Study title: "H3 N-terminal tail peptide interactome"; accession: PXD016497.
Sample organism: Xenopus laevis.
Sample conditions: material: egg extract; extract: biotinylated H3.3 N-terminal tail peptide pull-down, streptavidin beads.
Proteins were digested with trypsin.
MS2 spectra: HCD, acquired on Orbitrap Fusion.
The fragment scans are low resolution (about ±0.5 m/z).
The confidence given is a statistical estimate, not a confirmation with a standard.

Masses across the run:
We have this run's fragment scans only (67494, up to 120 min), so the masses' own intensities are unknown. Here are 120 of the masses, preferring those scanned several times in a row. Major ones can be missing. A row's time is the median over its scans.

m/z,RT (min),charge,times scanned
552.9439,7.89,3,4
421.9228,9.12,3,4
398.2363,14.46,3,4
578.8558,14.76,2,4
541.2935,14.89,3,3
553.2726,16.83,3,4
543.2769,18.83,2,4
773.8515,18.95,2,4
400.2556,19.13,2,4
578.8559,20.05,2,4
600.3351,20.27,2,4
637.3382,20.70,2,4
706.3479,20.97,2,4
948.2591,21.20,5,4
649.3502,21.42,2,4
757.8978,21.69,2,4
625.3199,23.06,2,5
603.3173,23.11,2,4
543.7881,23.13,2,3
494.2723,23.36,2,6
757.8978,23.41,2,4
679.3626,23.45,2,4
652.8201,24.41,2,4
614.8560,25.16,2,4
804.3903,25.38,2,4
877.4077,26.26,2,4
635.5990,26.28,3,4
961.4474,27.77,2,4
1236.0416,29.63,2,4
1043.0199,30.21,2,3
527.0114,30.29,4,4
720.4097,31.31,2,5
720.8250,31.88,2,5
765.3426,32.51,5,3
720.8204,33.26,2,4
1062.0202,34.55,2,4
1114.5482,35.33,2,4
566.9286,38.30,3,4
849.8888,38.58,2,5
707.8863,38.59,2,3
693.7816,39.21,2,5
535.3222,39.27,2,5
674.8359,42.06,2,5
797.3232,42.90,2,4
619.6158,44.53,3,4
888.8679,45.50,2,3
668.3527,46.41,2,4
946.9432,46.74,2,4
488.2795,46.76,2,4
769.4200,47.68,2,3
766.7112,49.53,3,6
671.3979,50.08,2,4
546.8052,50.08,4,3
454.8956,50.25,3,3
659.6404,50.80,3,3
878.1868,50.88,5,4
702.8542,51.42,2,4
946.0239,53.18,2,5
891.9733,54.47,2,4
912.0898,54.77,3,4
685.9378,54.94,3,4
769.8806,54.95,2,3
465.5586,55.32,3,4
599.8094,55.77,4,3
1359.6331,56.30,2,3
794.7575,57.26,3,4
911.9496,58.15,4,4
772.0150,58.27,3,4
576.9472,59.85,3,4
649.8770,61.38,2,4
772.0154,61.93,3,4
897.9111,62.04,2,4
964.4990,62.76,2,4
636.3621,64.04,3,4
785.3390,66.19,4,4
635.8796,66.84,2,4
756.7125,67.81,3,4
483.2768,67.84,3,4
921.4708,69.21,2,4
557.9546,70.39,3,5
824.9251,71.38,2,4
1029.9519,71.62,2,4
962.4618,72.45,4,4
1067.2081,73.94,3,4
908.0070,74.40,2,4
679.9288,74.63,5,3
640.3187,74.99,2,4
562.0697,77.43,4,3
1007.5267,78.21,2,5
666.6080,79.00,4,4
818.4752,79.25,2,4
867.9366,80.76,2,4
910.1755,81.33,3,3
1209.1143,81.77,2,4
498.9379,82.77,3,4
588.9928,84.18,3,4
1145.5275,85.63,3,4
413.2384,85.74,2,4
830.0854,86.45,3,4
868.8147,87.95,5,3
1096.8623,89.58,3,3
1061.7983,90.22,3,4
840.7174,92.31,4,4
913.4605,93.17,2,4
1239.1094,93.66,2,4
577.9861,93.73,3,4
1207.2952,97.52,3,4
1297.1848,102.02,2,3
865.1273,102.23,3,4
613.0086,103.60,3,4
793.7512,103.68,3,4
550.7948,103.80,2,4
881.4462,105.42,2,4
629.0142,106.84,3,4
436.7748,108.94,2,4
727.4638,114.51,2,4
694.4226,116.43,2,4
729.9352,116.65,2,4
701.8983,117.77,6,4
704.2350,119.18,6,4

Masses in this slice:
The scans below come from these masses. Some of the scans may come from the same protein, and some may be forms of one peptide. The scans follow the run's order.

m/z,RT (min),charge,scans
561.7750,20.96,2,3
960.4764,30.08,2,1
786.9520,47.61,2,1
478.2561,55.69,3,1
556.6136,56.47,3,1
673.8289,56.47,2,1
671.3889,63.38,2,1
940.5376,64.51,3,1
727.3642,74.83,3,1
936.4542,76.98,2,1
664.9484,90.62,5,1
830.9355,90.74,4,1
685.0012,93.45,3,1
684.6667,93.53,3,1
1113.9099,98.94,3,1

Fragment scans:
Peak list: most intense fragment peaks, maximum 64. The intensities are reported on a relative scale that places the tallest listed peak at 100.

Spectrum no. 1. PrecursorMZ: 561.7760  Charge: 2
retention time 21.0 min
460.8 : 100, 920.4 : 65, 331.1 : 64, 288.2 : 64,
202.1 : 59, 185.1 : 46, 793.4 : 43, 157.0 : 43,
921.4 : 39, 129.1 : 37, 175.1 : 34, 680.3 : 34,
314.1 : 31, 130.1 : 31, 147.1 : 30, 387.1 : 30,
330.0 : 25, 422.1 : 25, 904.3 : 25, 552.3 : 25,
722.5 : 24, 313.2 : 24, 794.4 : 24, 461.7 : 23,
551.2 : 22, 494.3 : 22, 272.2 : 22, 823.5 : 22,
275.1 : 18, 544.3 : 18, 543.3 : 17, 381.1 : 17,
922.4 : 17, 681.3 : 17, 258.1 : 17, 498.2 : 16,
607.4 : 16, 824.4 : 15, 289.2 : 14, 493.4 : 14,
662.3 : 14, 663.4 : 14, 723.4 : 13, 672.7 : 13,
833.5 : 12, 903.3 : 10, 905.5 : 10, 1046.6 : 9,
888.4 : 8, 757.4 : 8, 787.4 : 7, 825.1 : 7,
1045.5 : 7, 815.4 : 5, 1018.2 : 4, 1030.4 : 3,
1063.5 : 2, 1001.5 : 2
Potential peptides:
* SNQLEEFQK (0.99)
Fragment annotation: b2+ at 202.1, b2-NH3+ at 185.1, y6+ at 793.4, y7+ at 921.4, y1-H2O+ at 129.1, y5+ at 680.3, y1+ at 147.1, b3+ at 330.0, y3+ at 422.1, b3-NH3+ at 313.2, y6+ 13C at 794.4, y4+ at 551.2, y2+ at 275.1, y7+ 13C at 922.4, y5+ 13C at 681.3, y2-NH3+ at 258.1

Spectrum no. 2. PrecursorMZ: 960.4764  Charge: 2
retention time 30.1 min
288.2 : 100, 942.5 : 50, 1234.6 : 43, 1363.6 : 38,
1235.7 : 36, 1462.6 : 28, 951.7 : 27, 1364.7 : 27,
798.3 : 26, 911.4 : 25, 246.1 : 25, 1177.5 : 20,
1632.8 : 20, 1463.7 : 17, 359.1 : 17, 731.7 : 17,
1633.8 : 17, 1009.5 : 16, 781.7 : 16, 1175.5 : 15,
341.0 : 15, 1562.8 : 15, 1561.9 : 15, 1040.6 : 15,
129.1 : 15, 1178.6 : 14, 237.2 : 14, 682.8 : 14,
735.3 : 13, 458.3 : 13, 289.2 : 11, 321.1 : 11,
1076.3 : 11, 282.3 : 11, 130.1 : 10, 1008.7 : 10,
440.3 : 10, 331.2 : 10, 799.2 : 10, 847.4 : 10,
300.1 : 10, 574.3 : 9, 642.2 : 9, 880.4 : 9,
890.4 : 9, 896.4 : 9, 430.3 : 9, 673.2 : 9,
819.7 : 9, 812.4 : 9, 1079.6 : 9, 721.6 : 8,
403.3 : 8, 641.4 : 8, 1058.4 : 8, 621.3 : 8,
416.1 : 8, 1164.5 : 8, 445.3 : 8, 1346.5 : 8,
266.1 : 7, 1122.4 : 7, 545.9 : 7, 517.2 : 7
Potential peptides:
* TGSIVVEGHELHEEDIR (0.99)
Fragment annotation: y2+ at 288.2, y10+ at 1234.6, y11+ at 1363.6, y10+ 13C at 1235.7, y12+ at 1462.6, precursor-H2O++ at 951.7, y11+ 13C at 1364.7, y6+ at 798.3, y7+ at 911.4, b3+ at 246.1, y9+ at 1177.5, b15+ at 1632.8, y12+ 13C at 1463.7, b4+ at 359.1, b15+ 13C at 1633.8, b10+ at 1009.5, y13++ at 781.7, b4-H2O+ at 341.0, y13+ 13C at 1562.8, y13+ at 1561.9, y8+ at 1040.6, y9+ 13C at 1178.6, b5+ at 458.3, b5-H2O+ at 440.3, a4+ at 331.2, y6+ 13C at 799.2, b9+ at 880.4, a5+ at 430.3, y3+ at 403.3, b12-H2O++ at 621.3, y11-NH3+ at 1346.5, b11+ at 1122.4

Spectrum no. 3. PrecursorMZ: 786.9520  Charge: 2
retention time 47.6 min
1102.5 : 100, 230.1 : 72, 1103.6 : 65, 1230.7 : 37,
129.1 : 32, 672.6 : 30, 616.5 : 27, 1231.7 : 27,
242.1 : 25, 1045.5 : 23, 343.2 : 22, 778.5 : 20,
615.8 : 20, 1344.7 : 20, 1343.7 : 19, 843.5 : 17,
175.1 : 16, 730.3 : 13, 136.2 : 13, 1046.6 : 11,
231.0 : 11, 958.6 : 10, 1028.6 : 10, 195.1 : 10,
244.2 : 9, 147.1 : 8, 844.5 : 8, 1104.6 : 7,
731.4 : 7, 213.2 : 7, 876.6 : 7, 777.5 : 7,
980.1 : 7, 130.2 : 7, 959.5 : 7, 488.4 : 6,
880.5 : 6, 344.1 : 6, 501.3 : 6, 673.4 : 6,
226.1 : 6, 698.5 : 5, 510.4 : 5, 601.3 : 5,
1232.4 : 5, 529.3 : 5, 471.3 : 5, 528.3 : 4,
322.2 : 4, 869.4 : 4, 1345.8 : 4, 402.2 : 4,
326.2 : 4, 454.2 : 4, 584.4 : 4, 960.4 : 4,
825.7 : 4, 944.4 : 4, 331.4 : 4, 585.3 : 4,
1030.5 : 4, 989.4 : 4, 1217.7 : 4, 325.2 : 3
Potential peptides:
* TQLKGSDLEITLVR (0.99)
Fragment annotation: y10+ at 1102.5, b2+ at 230.1, y10+ 13C at 1103.6, y11+ at 1230.7, y12++ at 672.6, y11+ 13C at 1231.7, y9+ at 1045.5, b3+ at 343.2, y11++ at 615.8, y12+ 13C at 1344.7, y12+ at 1343.7, y7+ or b8+ at 843.5, y1+ at 175.1, b7+ or y6+ at 730.3, y9+ 13C at 1046.6, y8+ at 958.6, b2-NH3+ at 213.2, y8+ 13C at 959.5, y4+ at 488.4, b5-H2O+ at 510.4, y5+ at 601.3, b5+ at 528.3, b3-NH3+ at 326.2, b4-NH3+ at 454.2, y5-NH3+ at 584.4, a9+ at 944.4, b3-H2O+ at 325.2

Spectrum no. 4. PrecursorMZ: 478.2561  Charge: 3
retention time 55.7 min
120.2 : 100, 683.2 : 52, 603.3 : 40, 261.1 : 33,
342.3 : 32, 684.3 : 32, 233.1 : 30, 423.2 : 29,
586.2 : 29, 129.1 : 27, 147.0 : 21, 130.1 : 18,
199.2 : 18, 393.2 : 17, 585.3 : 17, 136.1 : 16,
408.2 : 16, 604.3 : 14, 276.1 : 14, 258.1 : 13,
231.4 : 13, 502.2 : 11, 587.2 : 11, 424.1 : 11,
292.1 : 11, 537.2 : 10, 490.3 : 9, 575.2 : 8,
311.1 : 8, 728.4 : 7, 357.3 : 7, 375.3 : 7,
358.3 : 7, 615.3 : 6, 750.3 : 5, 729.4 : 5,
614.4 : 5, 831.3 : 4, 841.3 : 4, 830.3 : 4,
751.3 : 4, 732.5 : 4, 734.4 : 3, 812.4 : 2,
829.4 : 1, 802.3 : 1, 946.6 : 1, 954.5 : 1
Potential peptides:
* KYTPLFPYFEK (0.99)
Fragment annotation: immonium F at 120.2, y5+ at 683.2, b5+ at 603.3, y5++ at 342.3, y3+ at 423.2, y4+ at 586.2, y1-H2O+ at 129.1, y1+ at 147.0, b3+ at 393.2, b5-H2O+ at 585.3, immonium Y at 136.1, b5+ 13C at 604.3, y2+ at 276.1, y2-H2O+ at 258.1, y4+ 13C at 587.2, b2+ at 292.1, b4+ at 490.3, b6+ at 750.3, y6-H2O+ at 812.4, b7-H2O+ at 829.4

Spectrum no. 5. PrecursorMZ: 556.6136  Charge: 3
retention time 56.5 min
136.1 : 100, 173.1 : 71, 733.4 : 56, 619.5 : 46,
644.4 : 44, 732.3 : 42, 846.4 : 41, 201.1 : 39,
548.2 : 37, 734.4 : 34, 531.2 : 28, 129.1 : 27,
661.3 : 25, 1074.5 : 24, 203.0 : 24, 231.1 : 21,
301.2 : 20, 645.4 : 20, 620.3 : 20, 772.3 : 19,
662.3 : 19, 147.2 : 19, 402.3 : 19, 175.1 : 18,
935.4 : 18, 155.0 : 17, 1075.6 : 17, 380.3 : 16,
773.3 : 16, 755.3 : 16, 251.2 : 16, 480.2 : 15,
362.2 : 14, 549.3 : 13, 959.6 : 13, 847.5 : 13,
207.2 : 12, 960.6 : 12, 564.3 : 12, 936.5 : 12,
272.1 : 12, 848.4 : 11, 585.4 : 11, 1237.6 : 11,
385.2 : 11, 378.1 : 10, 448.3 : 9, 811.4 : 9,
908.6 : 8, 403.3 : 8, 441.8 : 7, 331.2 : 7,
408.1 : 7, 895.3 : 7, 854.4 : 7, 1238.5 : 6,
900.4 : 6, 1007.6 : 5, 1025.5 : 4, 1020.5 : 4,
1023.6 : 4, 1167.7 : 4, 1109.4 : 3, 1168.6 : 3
Potential peptides:
* AETEYDILERFPGK (0.99)
Fragment annotation: immonium Y at 136.1, a2+ at 173.1, y6+ at 733.4, y10++ at 619.5, y7+ at 846.4, b2+ at 201.1, y1-H2O+ at 129.1, y9+ at 1074.5, y3+ at 301.2, y1+ at 147.2, b8+ at 935.4, y9+ 13C at 1075.6, y8++ at 480.2, y8+ at 959.6, y7+ 13C at 847.5, b8+ 13C at 936.5, y10+ at 1237.6, y4+ at 448.3, y10+ 13C at 1238.5

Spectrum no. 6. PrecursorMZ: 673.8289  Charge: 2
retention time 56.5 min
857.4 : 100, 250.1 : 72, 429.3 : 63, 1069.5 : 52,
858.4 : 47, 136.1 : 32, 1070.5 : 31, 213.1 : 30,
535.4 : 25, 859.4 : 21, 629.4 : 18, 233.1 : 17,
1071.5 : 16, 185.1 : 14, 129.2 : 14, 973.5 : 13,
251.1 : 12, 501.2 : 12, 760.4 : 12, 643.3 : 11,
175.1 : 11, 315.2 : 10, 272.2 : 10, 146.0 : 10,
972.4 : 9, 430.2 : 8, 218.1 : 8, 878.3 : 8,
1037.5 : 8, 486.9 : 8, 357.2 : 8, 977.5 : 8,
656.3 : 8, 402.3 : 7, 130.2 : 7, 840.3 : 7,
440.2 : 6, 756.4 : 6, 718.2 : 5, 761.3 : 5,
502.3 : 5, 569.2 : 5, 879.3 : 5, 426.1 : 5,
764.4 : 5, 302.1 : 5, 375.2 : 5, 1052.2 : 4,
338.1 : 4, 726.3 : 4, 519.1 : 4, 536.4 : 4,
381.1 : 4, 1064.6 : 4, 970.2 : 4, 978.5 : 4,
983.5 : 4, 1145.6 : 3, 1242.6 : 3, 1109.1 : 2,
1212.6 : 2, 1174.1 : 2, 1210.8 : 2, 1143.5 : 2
Potential peptides:
* NYPDPMQVINR (0.99)
Fragment annotation: y7+ at 857.4, a2+ at 250.1, y7++ at 429.3, y9+ at 1069.5, y7+ 13C at 858.4, immonium Y at 136.1, y9+ 13C at 1070.5, y9++ at 535.4, y5+ at 629.4, y4+ at 501.2, y6+ at 760.4, y1+ at 175.1, y5++ at 315.2, y2-NH3+ at 272.2, y8+ at 972.4, y8++ at 486.9, b3-H2O+ at 357.2, y3+ at 402.3, y7-NH3+ at 840.3, b6+ at 718.2, y6+ 13C at 761.3, y4+ 13C at 502.3, b5-H2O+ at 569.2, b3+ at 375.2

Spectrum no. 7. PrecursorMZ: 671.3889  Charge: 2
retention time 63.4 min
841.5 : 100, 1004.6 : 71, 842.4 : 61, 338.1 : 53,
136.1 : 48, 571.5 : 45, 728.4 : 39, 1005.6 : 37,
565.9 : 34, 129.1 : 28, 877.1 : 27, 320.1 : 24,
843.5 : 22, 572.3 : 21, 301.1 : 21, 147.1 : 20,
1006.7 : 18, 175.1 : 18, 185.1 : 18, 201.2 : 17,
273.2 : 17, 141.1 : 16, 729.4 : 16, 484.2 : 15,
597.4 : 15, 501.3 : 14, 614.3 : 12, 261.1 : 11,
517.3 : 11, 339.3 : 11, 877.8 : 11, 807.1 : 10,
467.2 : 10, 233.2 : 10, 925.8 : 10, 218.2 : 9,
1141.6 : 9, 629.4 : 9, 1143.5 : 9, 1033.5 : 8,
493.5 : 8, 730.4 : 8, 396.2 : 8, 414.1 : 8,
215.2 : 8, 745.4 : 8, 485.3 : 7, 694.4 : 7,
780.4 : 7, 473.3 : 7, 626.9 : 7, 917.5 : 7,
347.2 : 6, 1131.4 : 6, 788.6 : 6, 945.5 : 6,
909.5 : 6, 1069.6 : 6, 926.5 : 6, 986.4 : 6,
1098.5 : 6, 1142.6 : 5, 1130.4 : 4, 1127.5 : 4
Potential peptides:
* SIHYLMLPIVR (0.99)
Fragment annotation: y7+ at 841.5, y8+ at 1004.6, y7+ 13C at 842.4, b3+ at 338.1, immonium Y at 136.1, y9++ at 571.5, y6+ at 728.4, y8+ 13C at 1005.6, b3-H2O+ at 320.1, y1+ at 175.1, b2+ at 201.2, y6+ 13C at 729.4, y4+ at 484.2, y5+ at 597.4, b4+ at 501.3, b5+ at 614.3, y4-NH3+ at 467.2, y9+ at 1141.6, b6+ at 745.4, a4+ at 473.3, y9+ 13C at 1142.6

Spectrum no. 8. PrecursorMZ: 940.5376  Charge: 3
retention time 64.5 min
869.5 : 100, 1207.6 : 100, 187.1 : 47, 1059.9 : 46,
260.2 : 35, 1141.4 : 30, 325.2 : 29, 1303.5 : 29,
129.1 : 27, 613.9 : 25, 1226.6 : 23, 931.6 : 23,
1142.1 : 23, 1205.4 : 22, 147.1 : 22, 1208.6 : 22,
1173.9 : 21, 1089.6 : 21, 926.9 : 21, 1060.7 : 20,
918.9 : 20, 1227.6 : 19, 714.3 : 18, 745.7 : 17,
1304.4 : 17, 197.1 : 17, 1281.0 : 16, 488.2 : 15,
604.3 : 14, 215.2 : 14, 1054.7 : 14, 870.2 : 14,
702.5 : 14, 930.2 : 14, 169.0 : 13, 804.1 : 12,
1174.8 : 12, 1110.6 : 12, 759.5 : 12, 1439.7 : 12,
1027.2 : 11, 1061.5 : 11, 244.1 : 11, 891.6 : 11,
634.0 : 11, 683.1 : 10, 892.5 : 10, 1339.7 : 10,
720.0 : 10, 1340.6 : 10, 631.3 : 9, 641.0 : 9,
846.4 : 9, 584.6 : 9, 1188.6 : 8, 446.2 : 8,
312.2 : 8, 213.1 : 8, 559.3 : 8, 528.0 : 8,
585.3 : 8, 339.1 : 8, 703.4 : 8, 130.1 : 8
Potential peptides:
* TLPVKYPLKEVIVIHQDSEALADIK (0.99)
Fragment annotation: y23+++ at 869.5, a2+ at 187.1, y19++ at 1059.9, y2+ at 260.2, y20++ at 1141.4, y23++ at 1303.5, y1-H2O+ at 129.1, y11++ at 613.9, y11+ at 1226.6, y21++ at 1205.4, y1+ at 147.1, y10+ at 1089.6, y11+ 13C at 1227.6, b2-H2O+ at 197.1, b23++ at 1281.0, b2+ at 215.2, b6+ at 702.5, b16++ at 930.2, y21+++ at 804.1, y7+ at 759.5, y12+ at 1339.7, y13++ at 720.0, y12+ 13C at 1340.6, y8+ at 846.4, y4+ at 446.2, b3+ at 312.2, y5+ at 559.3, b6+ 13C at 703.4

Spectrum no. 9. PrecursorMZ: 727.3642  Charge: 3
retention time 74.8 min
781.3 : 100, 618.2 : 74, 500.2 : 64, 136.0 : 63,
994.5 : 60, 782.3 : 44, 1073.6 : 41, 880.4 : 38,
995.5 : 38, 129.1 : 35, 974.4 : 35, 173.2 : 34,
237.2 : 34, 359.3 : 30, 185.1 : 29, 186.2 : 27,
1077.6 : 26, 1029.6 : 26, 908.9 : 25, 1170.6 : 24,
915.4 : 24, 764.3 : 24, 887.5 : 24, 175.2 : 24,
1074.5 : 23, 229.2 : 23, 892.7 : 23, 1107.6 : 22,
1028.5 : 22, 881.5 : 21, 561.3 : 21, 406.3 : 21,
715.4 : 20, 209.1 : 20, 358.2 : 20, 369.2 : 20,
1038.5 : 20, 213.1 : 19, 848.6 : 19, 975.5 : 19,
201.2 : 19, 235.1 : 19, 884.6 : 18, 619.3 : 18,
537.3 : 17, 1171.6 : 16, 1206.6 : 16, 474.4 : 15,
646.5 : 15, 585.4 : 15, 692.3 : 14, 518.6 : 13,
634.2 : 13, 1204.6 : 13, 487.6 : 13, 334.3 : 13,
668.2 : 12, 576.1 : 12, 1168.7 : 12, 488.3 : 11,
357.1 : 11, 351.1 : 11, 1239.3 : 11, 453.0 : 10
Potential peptides:
* KNYPDPMQVINVYGSDALR (0.99)
Fragment annotation: y7+ at 781.3, b5+ or y6+ at 618.2, immonium Y at 136.0, y9+ at 994.5, y7+ 13C at 782.3, b9+ at 1073.6, y8+ at 880.4, y9+ 13C at 995.5, b8+ at 974.4, y3+ at 359.3, y7-NH3+ at 764.3, y1+ at 175.2, b9+ 13C at 1074.5, y10+ at 1107.6, y8+ 13C at 881.5, y5+ at 561.3, b3+ at 406.3, b6+ at 715.4, b6++ at 358.2, b8+ 13C at 975.5, b9++ at 537.3, y11+ at 1206.6

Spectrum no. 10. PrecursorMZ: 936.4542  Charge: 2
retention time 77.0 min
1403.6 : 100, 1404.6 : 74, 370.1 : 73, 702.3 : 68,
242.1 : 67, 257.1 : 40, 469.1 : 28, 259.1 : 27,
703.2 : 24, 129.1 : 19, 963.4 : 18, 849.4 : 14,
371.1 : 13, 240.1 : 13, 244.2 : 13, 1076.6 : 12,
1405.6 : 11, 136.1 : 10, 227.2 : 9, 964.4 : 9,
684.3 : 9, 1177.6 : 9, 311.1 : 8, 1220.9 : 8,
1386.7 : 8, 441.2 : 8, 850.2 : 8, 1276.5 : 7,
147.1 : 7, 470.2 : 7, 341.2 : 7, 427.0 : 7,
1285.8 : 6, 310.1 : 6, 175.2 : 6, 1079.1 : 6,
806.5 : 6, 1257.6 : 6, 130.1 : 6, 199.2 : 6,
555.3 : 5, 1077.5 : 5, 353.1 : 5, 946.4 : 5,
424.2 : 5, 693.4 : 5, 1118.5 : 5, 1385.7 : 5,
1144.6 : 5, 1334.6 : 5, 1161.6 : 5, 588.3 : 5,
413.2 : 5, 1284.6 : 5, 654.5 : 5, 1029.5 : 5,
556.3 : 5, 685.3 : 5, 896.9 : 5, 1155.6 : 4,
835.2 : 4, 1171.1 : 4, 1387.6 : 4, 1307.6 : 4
Potential peptides:
* (ac)-AQQVPETINFPAEEEK (0.99)
Fragment annotation: y12+ at 1403.6, y12+ 13C at 1404.6, b3+ at 370.1, y6+ at 702.3, b2+ at 242.1, b4+ at 469.1, y2-NH3+ at 259.1, y6+ 13C at 703.2, y1-H2O+ at 129.1, y8+ at 963.4, y7+ at 849.4, b3+ 13C at 371.1, y9+ at 1076.6, y8+ 13C at 964.4, y6-H2O+ at 684.3, y10+ at 1177.6, y12-NH3+ at 1386.7, a4+ at 441.2, y7+ 13C at 850.2, y1+ at 147.1, b4+ 13C at 470.2, y9+ 13C at 1077.5, b3-NH3+ at 353.1, y8-NH3+ at 946.4, y12-H2O+ at 1385.7, y5-NH3+ at 588.3, y12-NH3+ 13C at 1387.6

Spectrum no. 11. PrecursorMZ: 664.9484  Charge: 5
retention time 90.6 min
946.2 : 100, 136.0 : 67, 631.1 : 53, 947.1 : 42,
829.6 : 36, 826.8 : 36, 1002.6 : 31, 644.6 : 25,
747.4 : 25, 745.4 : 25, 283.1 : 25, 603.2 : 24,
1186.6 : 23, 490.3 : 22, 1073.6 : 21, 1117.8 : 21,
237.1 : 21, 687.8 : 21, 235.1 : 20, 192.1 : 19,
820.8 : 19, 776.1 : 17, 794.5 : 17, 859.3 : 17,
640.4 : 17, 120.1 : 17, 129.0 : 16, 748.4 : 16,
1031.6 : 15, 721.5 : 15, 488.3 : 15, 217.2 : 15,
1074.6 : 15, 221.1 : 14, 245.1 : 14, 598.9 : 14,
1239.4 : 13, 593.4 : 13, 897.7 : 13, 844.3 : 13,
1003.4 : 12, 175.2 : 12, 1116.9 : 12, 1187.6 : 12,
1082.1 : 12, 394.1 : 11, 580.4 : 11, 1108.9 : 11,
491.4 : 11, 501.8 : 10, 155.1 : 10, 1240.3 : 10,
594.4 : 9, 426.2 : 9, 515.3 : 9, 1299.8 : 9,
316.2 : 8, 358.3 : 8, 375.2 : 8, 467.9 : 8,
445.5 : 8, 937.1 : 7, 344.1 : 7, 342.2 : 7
Potential peptides:
* YTFYDGPPFATGLPHYGHILAGTIKDIVTR (0.99)
Fragment annotation: y17++ at 946.2, immonium Y at 136.0, y17+++ at 631.1, y23+++ or b23+++ at 826.8, y9+ at 1002.6, b6+ or y14++ at 747.4, y5+ at 603.2, y11+ at 1186.6, y10+ at 1073.6, a2+ at 237.1, y19+++ at 687.8, immonium F at 120.1, y19++ at 1031.6, y20+++ at 721.5, y4+ at 488.3, y10+ 13C at 1074.6, y16+++ at 598.9, y23++ or b23++ at 1239.4, y16++ at 897.7, b7+ or y7+ at 844.3, y9+ 13C at 1003.4, y1+ at 175.2, y21++ at 1116.9, y11+ 13C at 1187.6, y20++ at 1082.1, b3-H2O+ at 394.1, y9++ at 501.8, y12+ at 1299.8, y3+ at 375.2, y17-H2O++ at 937.1

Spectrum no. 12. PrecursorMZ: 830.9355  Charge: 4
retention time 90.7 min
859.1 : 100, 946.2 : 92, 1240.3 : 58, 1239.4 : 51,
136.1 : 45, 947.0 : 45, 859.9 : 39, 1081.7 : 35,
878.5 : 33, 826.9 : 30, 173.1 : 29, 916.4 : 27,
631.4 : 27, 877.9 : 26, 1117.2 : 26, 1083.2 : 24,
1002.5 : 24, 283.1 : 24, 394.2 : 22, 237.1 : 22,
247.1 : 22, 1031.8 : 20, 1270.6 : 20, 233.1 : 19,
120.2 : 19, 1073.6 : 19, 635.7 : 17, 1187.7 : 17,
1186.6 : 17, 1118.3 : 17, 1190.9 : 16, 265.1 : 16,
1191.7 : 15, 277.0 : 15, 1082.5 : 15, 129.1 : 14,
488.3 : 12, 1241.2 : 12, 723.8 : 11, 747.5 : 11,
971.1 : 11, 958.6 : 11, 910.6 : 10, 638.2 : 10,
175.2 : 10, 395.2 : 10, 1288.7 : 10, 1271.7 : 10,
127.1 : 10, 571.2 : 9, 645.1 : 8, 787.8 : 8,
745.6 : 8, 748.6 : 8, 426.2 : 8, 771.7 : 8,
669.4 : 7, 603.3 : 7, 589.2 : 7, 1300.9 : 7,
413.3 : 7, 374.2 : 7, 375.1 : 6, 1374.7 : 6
Same neutral mass as scan 11, at another charge and at about the same time. Recurring here: scan 11's y1+, y4+, y5+, y10+, y11+, y17++, y20++ and y21++.
Potential peptides:
* YTFYDGPPFATGLPHYGHILAGTIKDIVTR (0.99)
Fragment annotation: y24+++ at 859.1, y17++ at 946.2, y23++ or b23++ at 1239.4, immonium Y at 136.1, y20++ at 1081.7, y26+++ at 916.4, y25+++ at 877.9, y21++ at 1117.2, y9+ or y18++ at 1002.5, b3-H2O+ at 394.2, a2+ at 237.1, b2-H2O+ at 247.1, immonium F at 120.2, y10+ at 1073.6, y11+ at 1186.6, y22++ at 1190.9, b2+ at 265.1, y4+ at 488.3, y14++ or b6+ at 747.5, y1+ at 175.2, y5+ at 603.3, b6++ at 374.2

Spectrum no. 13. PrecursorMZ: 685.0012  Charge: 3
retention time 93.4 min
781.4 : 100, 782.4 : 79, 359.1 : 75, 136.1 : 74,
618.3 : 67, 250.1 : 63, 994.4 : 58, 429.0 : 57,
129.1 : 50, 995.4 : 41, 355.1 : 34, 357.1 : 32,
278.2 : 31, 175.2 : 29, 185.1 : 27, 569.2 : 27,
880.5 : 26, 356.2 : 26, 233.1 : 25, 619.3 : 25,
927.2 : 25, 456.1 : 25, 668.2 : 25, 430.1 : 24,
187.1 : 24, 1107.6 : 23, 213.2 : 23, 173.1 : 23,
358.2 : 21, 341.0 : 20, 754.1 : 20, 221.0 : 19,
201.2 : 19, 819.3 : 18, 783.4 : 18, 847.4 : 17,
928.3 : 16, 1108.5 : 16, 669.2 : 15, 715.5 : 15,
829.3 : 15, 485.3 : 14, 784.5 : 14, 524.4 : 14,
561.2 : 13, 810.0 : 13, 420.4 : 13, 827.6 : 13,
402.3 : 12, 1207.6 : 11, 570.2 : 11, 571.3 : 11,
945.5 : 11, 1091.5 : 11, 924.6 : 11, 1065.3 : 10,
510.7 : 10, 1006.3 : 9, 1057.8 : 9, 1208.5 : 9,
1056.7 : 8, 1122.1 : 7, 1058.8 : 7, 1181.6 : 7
Potential peptides:
* NYPDPMQVINVYGSDALR isolated at M+1 (0.95)
Fragment annotation: y7+ at 781.4, y3+ at 359.1, immonium Y at 136.1, y6+ at 618.3, a2+ at 250.1, y9+ at 994.4, y9+ 13C at 995.4, b3-H2O+ at 357.1, b2+ at 278.2, y1+ at 175.2, b5-H2O+ at 569.2, y8+ at 880.5, y6+ 13C at 619.3, y12++ at 668.2, y10+ at 1107.6, b15++ at 847.4, y10+ 13C at 1108.5, b7-NH3+ at 829.3, y5+ at 561.2, b8+ at 945.5

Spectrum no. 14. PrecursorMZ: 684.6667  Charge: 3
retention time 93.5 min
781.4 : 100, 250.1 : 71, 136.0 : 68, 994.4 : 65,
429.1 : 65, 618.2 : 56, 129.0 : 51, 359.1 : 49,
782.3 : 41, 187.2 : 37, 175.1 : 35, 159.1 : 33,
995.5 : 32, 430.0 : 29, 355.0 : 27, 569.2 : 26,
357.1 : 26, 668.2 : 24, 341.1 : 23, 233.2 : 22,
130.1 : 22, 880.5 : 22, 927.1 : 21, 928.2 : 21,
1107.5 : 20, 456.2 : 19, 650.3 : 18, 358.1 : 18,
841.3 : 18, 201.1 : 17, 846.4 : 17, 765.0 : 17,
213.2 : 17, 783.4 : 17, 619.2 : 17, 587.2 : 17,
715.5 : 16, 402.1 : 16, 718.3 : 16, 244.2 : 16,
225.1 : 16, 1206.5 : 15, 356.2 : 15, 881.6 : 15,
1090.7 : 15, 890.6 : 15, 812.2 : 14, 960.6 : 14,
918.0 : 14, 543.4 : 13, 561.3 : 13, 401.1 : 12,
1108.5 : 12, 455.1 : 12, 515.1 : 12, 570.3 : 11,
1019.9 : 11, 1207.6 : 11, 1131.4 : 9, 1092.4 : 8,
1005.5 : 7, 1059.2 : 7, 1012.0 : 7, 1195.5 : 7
Against scan 9, this peptide measures about 128.09 Da lighter. Shared peaks include scan 9's y1+, y3+, y5+, y7+, y8+, y9+, y10+ and y11+. Moved by the same mass: scan 9's b6+ to 587.2 (b5+ here), b8+ to 846.4 (b7+ here).
Potential peptides:
* NYPDPMQVINVYGSDALR (0.99)
Fragment annotation: y7+ at 781.4, a2+ at 250.1, immonium Y at 136.0, y9+ at 994.4, y6+ at 618.2, y3+ at 359.1, y7+ 13C at 782.3, y1+ at 175.1, y9+ 13C at 995.5, b5-H2O+ at 569.2, b3-H2O+ at 357.1, y12++ at 668.2, y8+ at 880.5, y10+ at 1107.5, y4-H2O+ at 456.2, b7+ at 846.4, y6+ 13C at 619.2, b5+ at 587.2, b6+ at 718.3, y11+ at 1206.5, y8+ 13C at 881.6, y17-H2O++ at 960.6, y5+ at 561.3, y10+ 13C at 1108.5, b5-H2O+ 13C at 570.3, y11+ 13C at 1207.6

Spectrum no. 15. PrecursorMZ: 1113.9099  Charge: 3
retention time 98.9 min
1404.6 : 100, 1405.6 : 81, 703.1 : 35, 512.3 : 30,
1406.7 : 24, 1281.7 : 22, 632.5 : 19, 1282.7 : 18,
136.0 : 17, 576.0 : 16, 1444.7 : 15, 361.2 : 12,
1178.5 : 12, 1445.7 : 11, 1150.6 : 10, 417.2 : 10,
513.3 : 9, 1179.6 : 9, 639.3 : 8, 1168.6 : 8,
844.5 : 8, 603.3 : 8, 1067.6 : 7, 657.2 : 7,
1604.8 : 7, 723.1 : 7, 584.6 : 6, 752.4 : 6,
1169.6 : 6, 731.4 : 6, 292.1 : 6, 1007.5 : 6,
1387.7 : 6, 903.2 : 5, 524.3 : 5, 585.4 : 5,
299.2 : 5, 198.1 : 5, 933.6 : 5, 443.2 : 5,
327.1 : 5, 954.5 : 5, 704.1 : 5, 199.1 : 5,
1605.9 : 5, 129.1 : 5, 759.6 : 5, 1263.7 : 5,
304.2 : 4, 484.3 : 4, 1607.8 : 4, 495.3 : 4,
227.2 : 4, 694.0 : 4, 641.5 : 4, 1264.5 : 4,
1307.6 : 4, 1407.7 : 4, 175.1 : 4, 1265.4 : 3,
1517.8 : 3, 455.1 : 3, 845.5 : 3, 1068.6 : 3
Potential peptides:
* KGNLVPTDEITIYYQSLPEGNYLQSVIER (0.99)
Fragment annotation: y12+ at 1404.6, y12+ 13C at 1405.6, y12++ at 703.1, b5+ at 512.3, b12+ at 1281.7, b12-H2O++ at 632.5, b12+ 13C at 1282.7, immonium Y at 136.0, b11-H2O++ at 576.0, b13+ at 1444.7, y10+ at 1178.5, b13+ 13C at 1445.7, b11-H2O+ at 1150.6, y3+ at 417.2, b5+ 13C at 513.3, y10+ 13C at 1179.6, b11+ at 1168.6, y7+ at 844.5, y5+ at 603.3, b10+ at 1067.6, y14+ at 1604.8, b13++ at 723.1, b11+ 13C at 1169.6, y6+ at 731.4, y8+ at 1007.5, y12-NH3+ at 1387.7, b9+ at 954.5, y14+ 13C at 1605.9, y13++ at 759.6, b12-H2O+ at 1263.7, y2+ at 304.2, a5+ at 484.3, b14+ at 1607.8, b12++ at 641.5, b12-H2O+ 13C at 1264.5, y11+ at 1307.6, y1+ at 175.1, y13+ at 1517.8, y7+ 13C at 845.5, b10+ 13C at 1068.6

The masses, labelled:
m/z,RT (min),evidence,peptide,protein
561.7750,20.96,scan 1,SNQLEEFQK,iars1.S
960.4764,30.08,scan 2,TGSIVVEGHELHEEDIR,iars1.S
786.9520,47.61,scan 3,TQLKGSDLEITLVR,iars1.S
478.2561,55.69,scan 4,KYTPLFPYFEK,iars1.S
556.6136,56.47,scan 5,AETEYDILERFPGK,iars1.S
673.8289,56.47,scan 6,NYPDPMQVINR,a variant or close relative of iars1.S
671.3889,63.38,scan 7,SIHYLMLPIVR,a variant or close relative of iars1.S
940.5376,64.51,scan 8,TLPVKYPLKEVIVIHQDSEALADIK,iars1.S
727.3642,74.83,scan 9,KNYPDPMQVINVYGSDALR,iars1.S
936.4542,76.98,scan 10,(ac)-AQQVPETINFPAEEEK,iars1.S
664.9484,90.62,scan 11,YTFYDGPPFATGLPHYGHILAGTIKDIVTR,iars1.S
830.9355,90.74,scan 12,YTFYDGPPFATGLPHYGHILAGTIKDIVTR,iars1.S
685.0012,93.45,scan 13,NYPDPMQVINVYGSDALR isolated at M+1,iars1.S
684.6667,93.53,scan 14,NYPDPMQVINVYGSDALR,iars1.S
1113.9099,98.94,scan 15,KGNLVPTDEITIYYQSLPEGNYLQSVIER,iars1.S

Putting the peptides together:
- Scans 1, 2, 3, 4, 5, 6, 7, 8, 9, 10, 11, 12, 13, 14 and 15: 13 peptides of Isoleucine--tRNA ligase, cytoplasmic (iars1.S, Q6P284) or of its close relatives.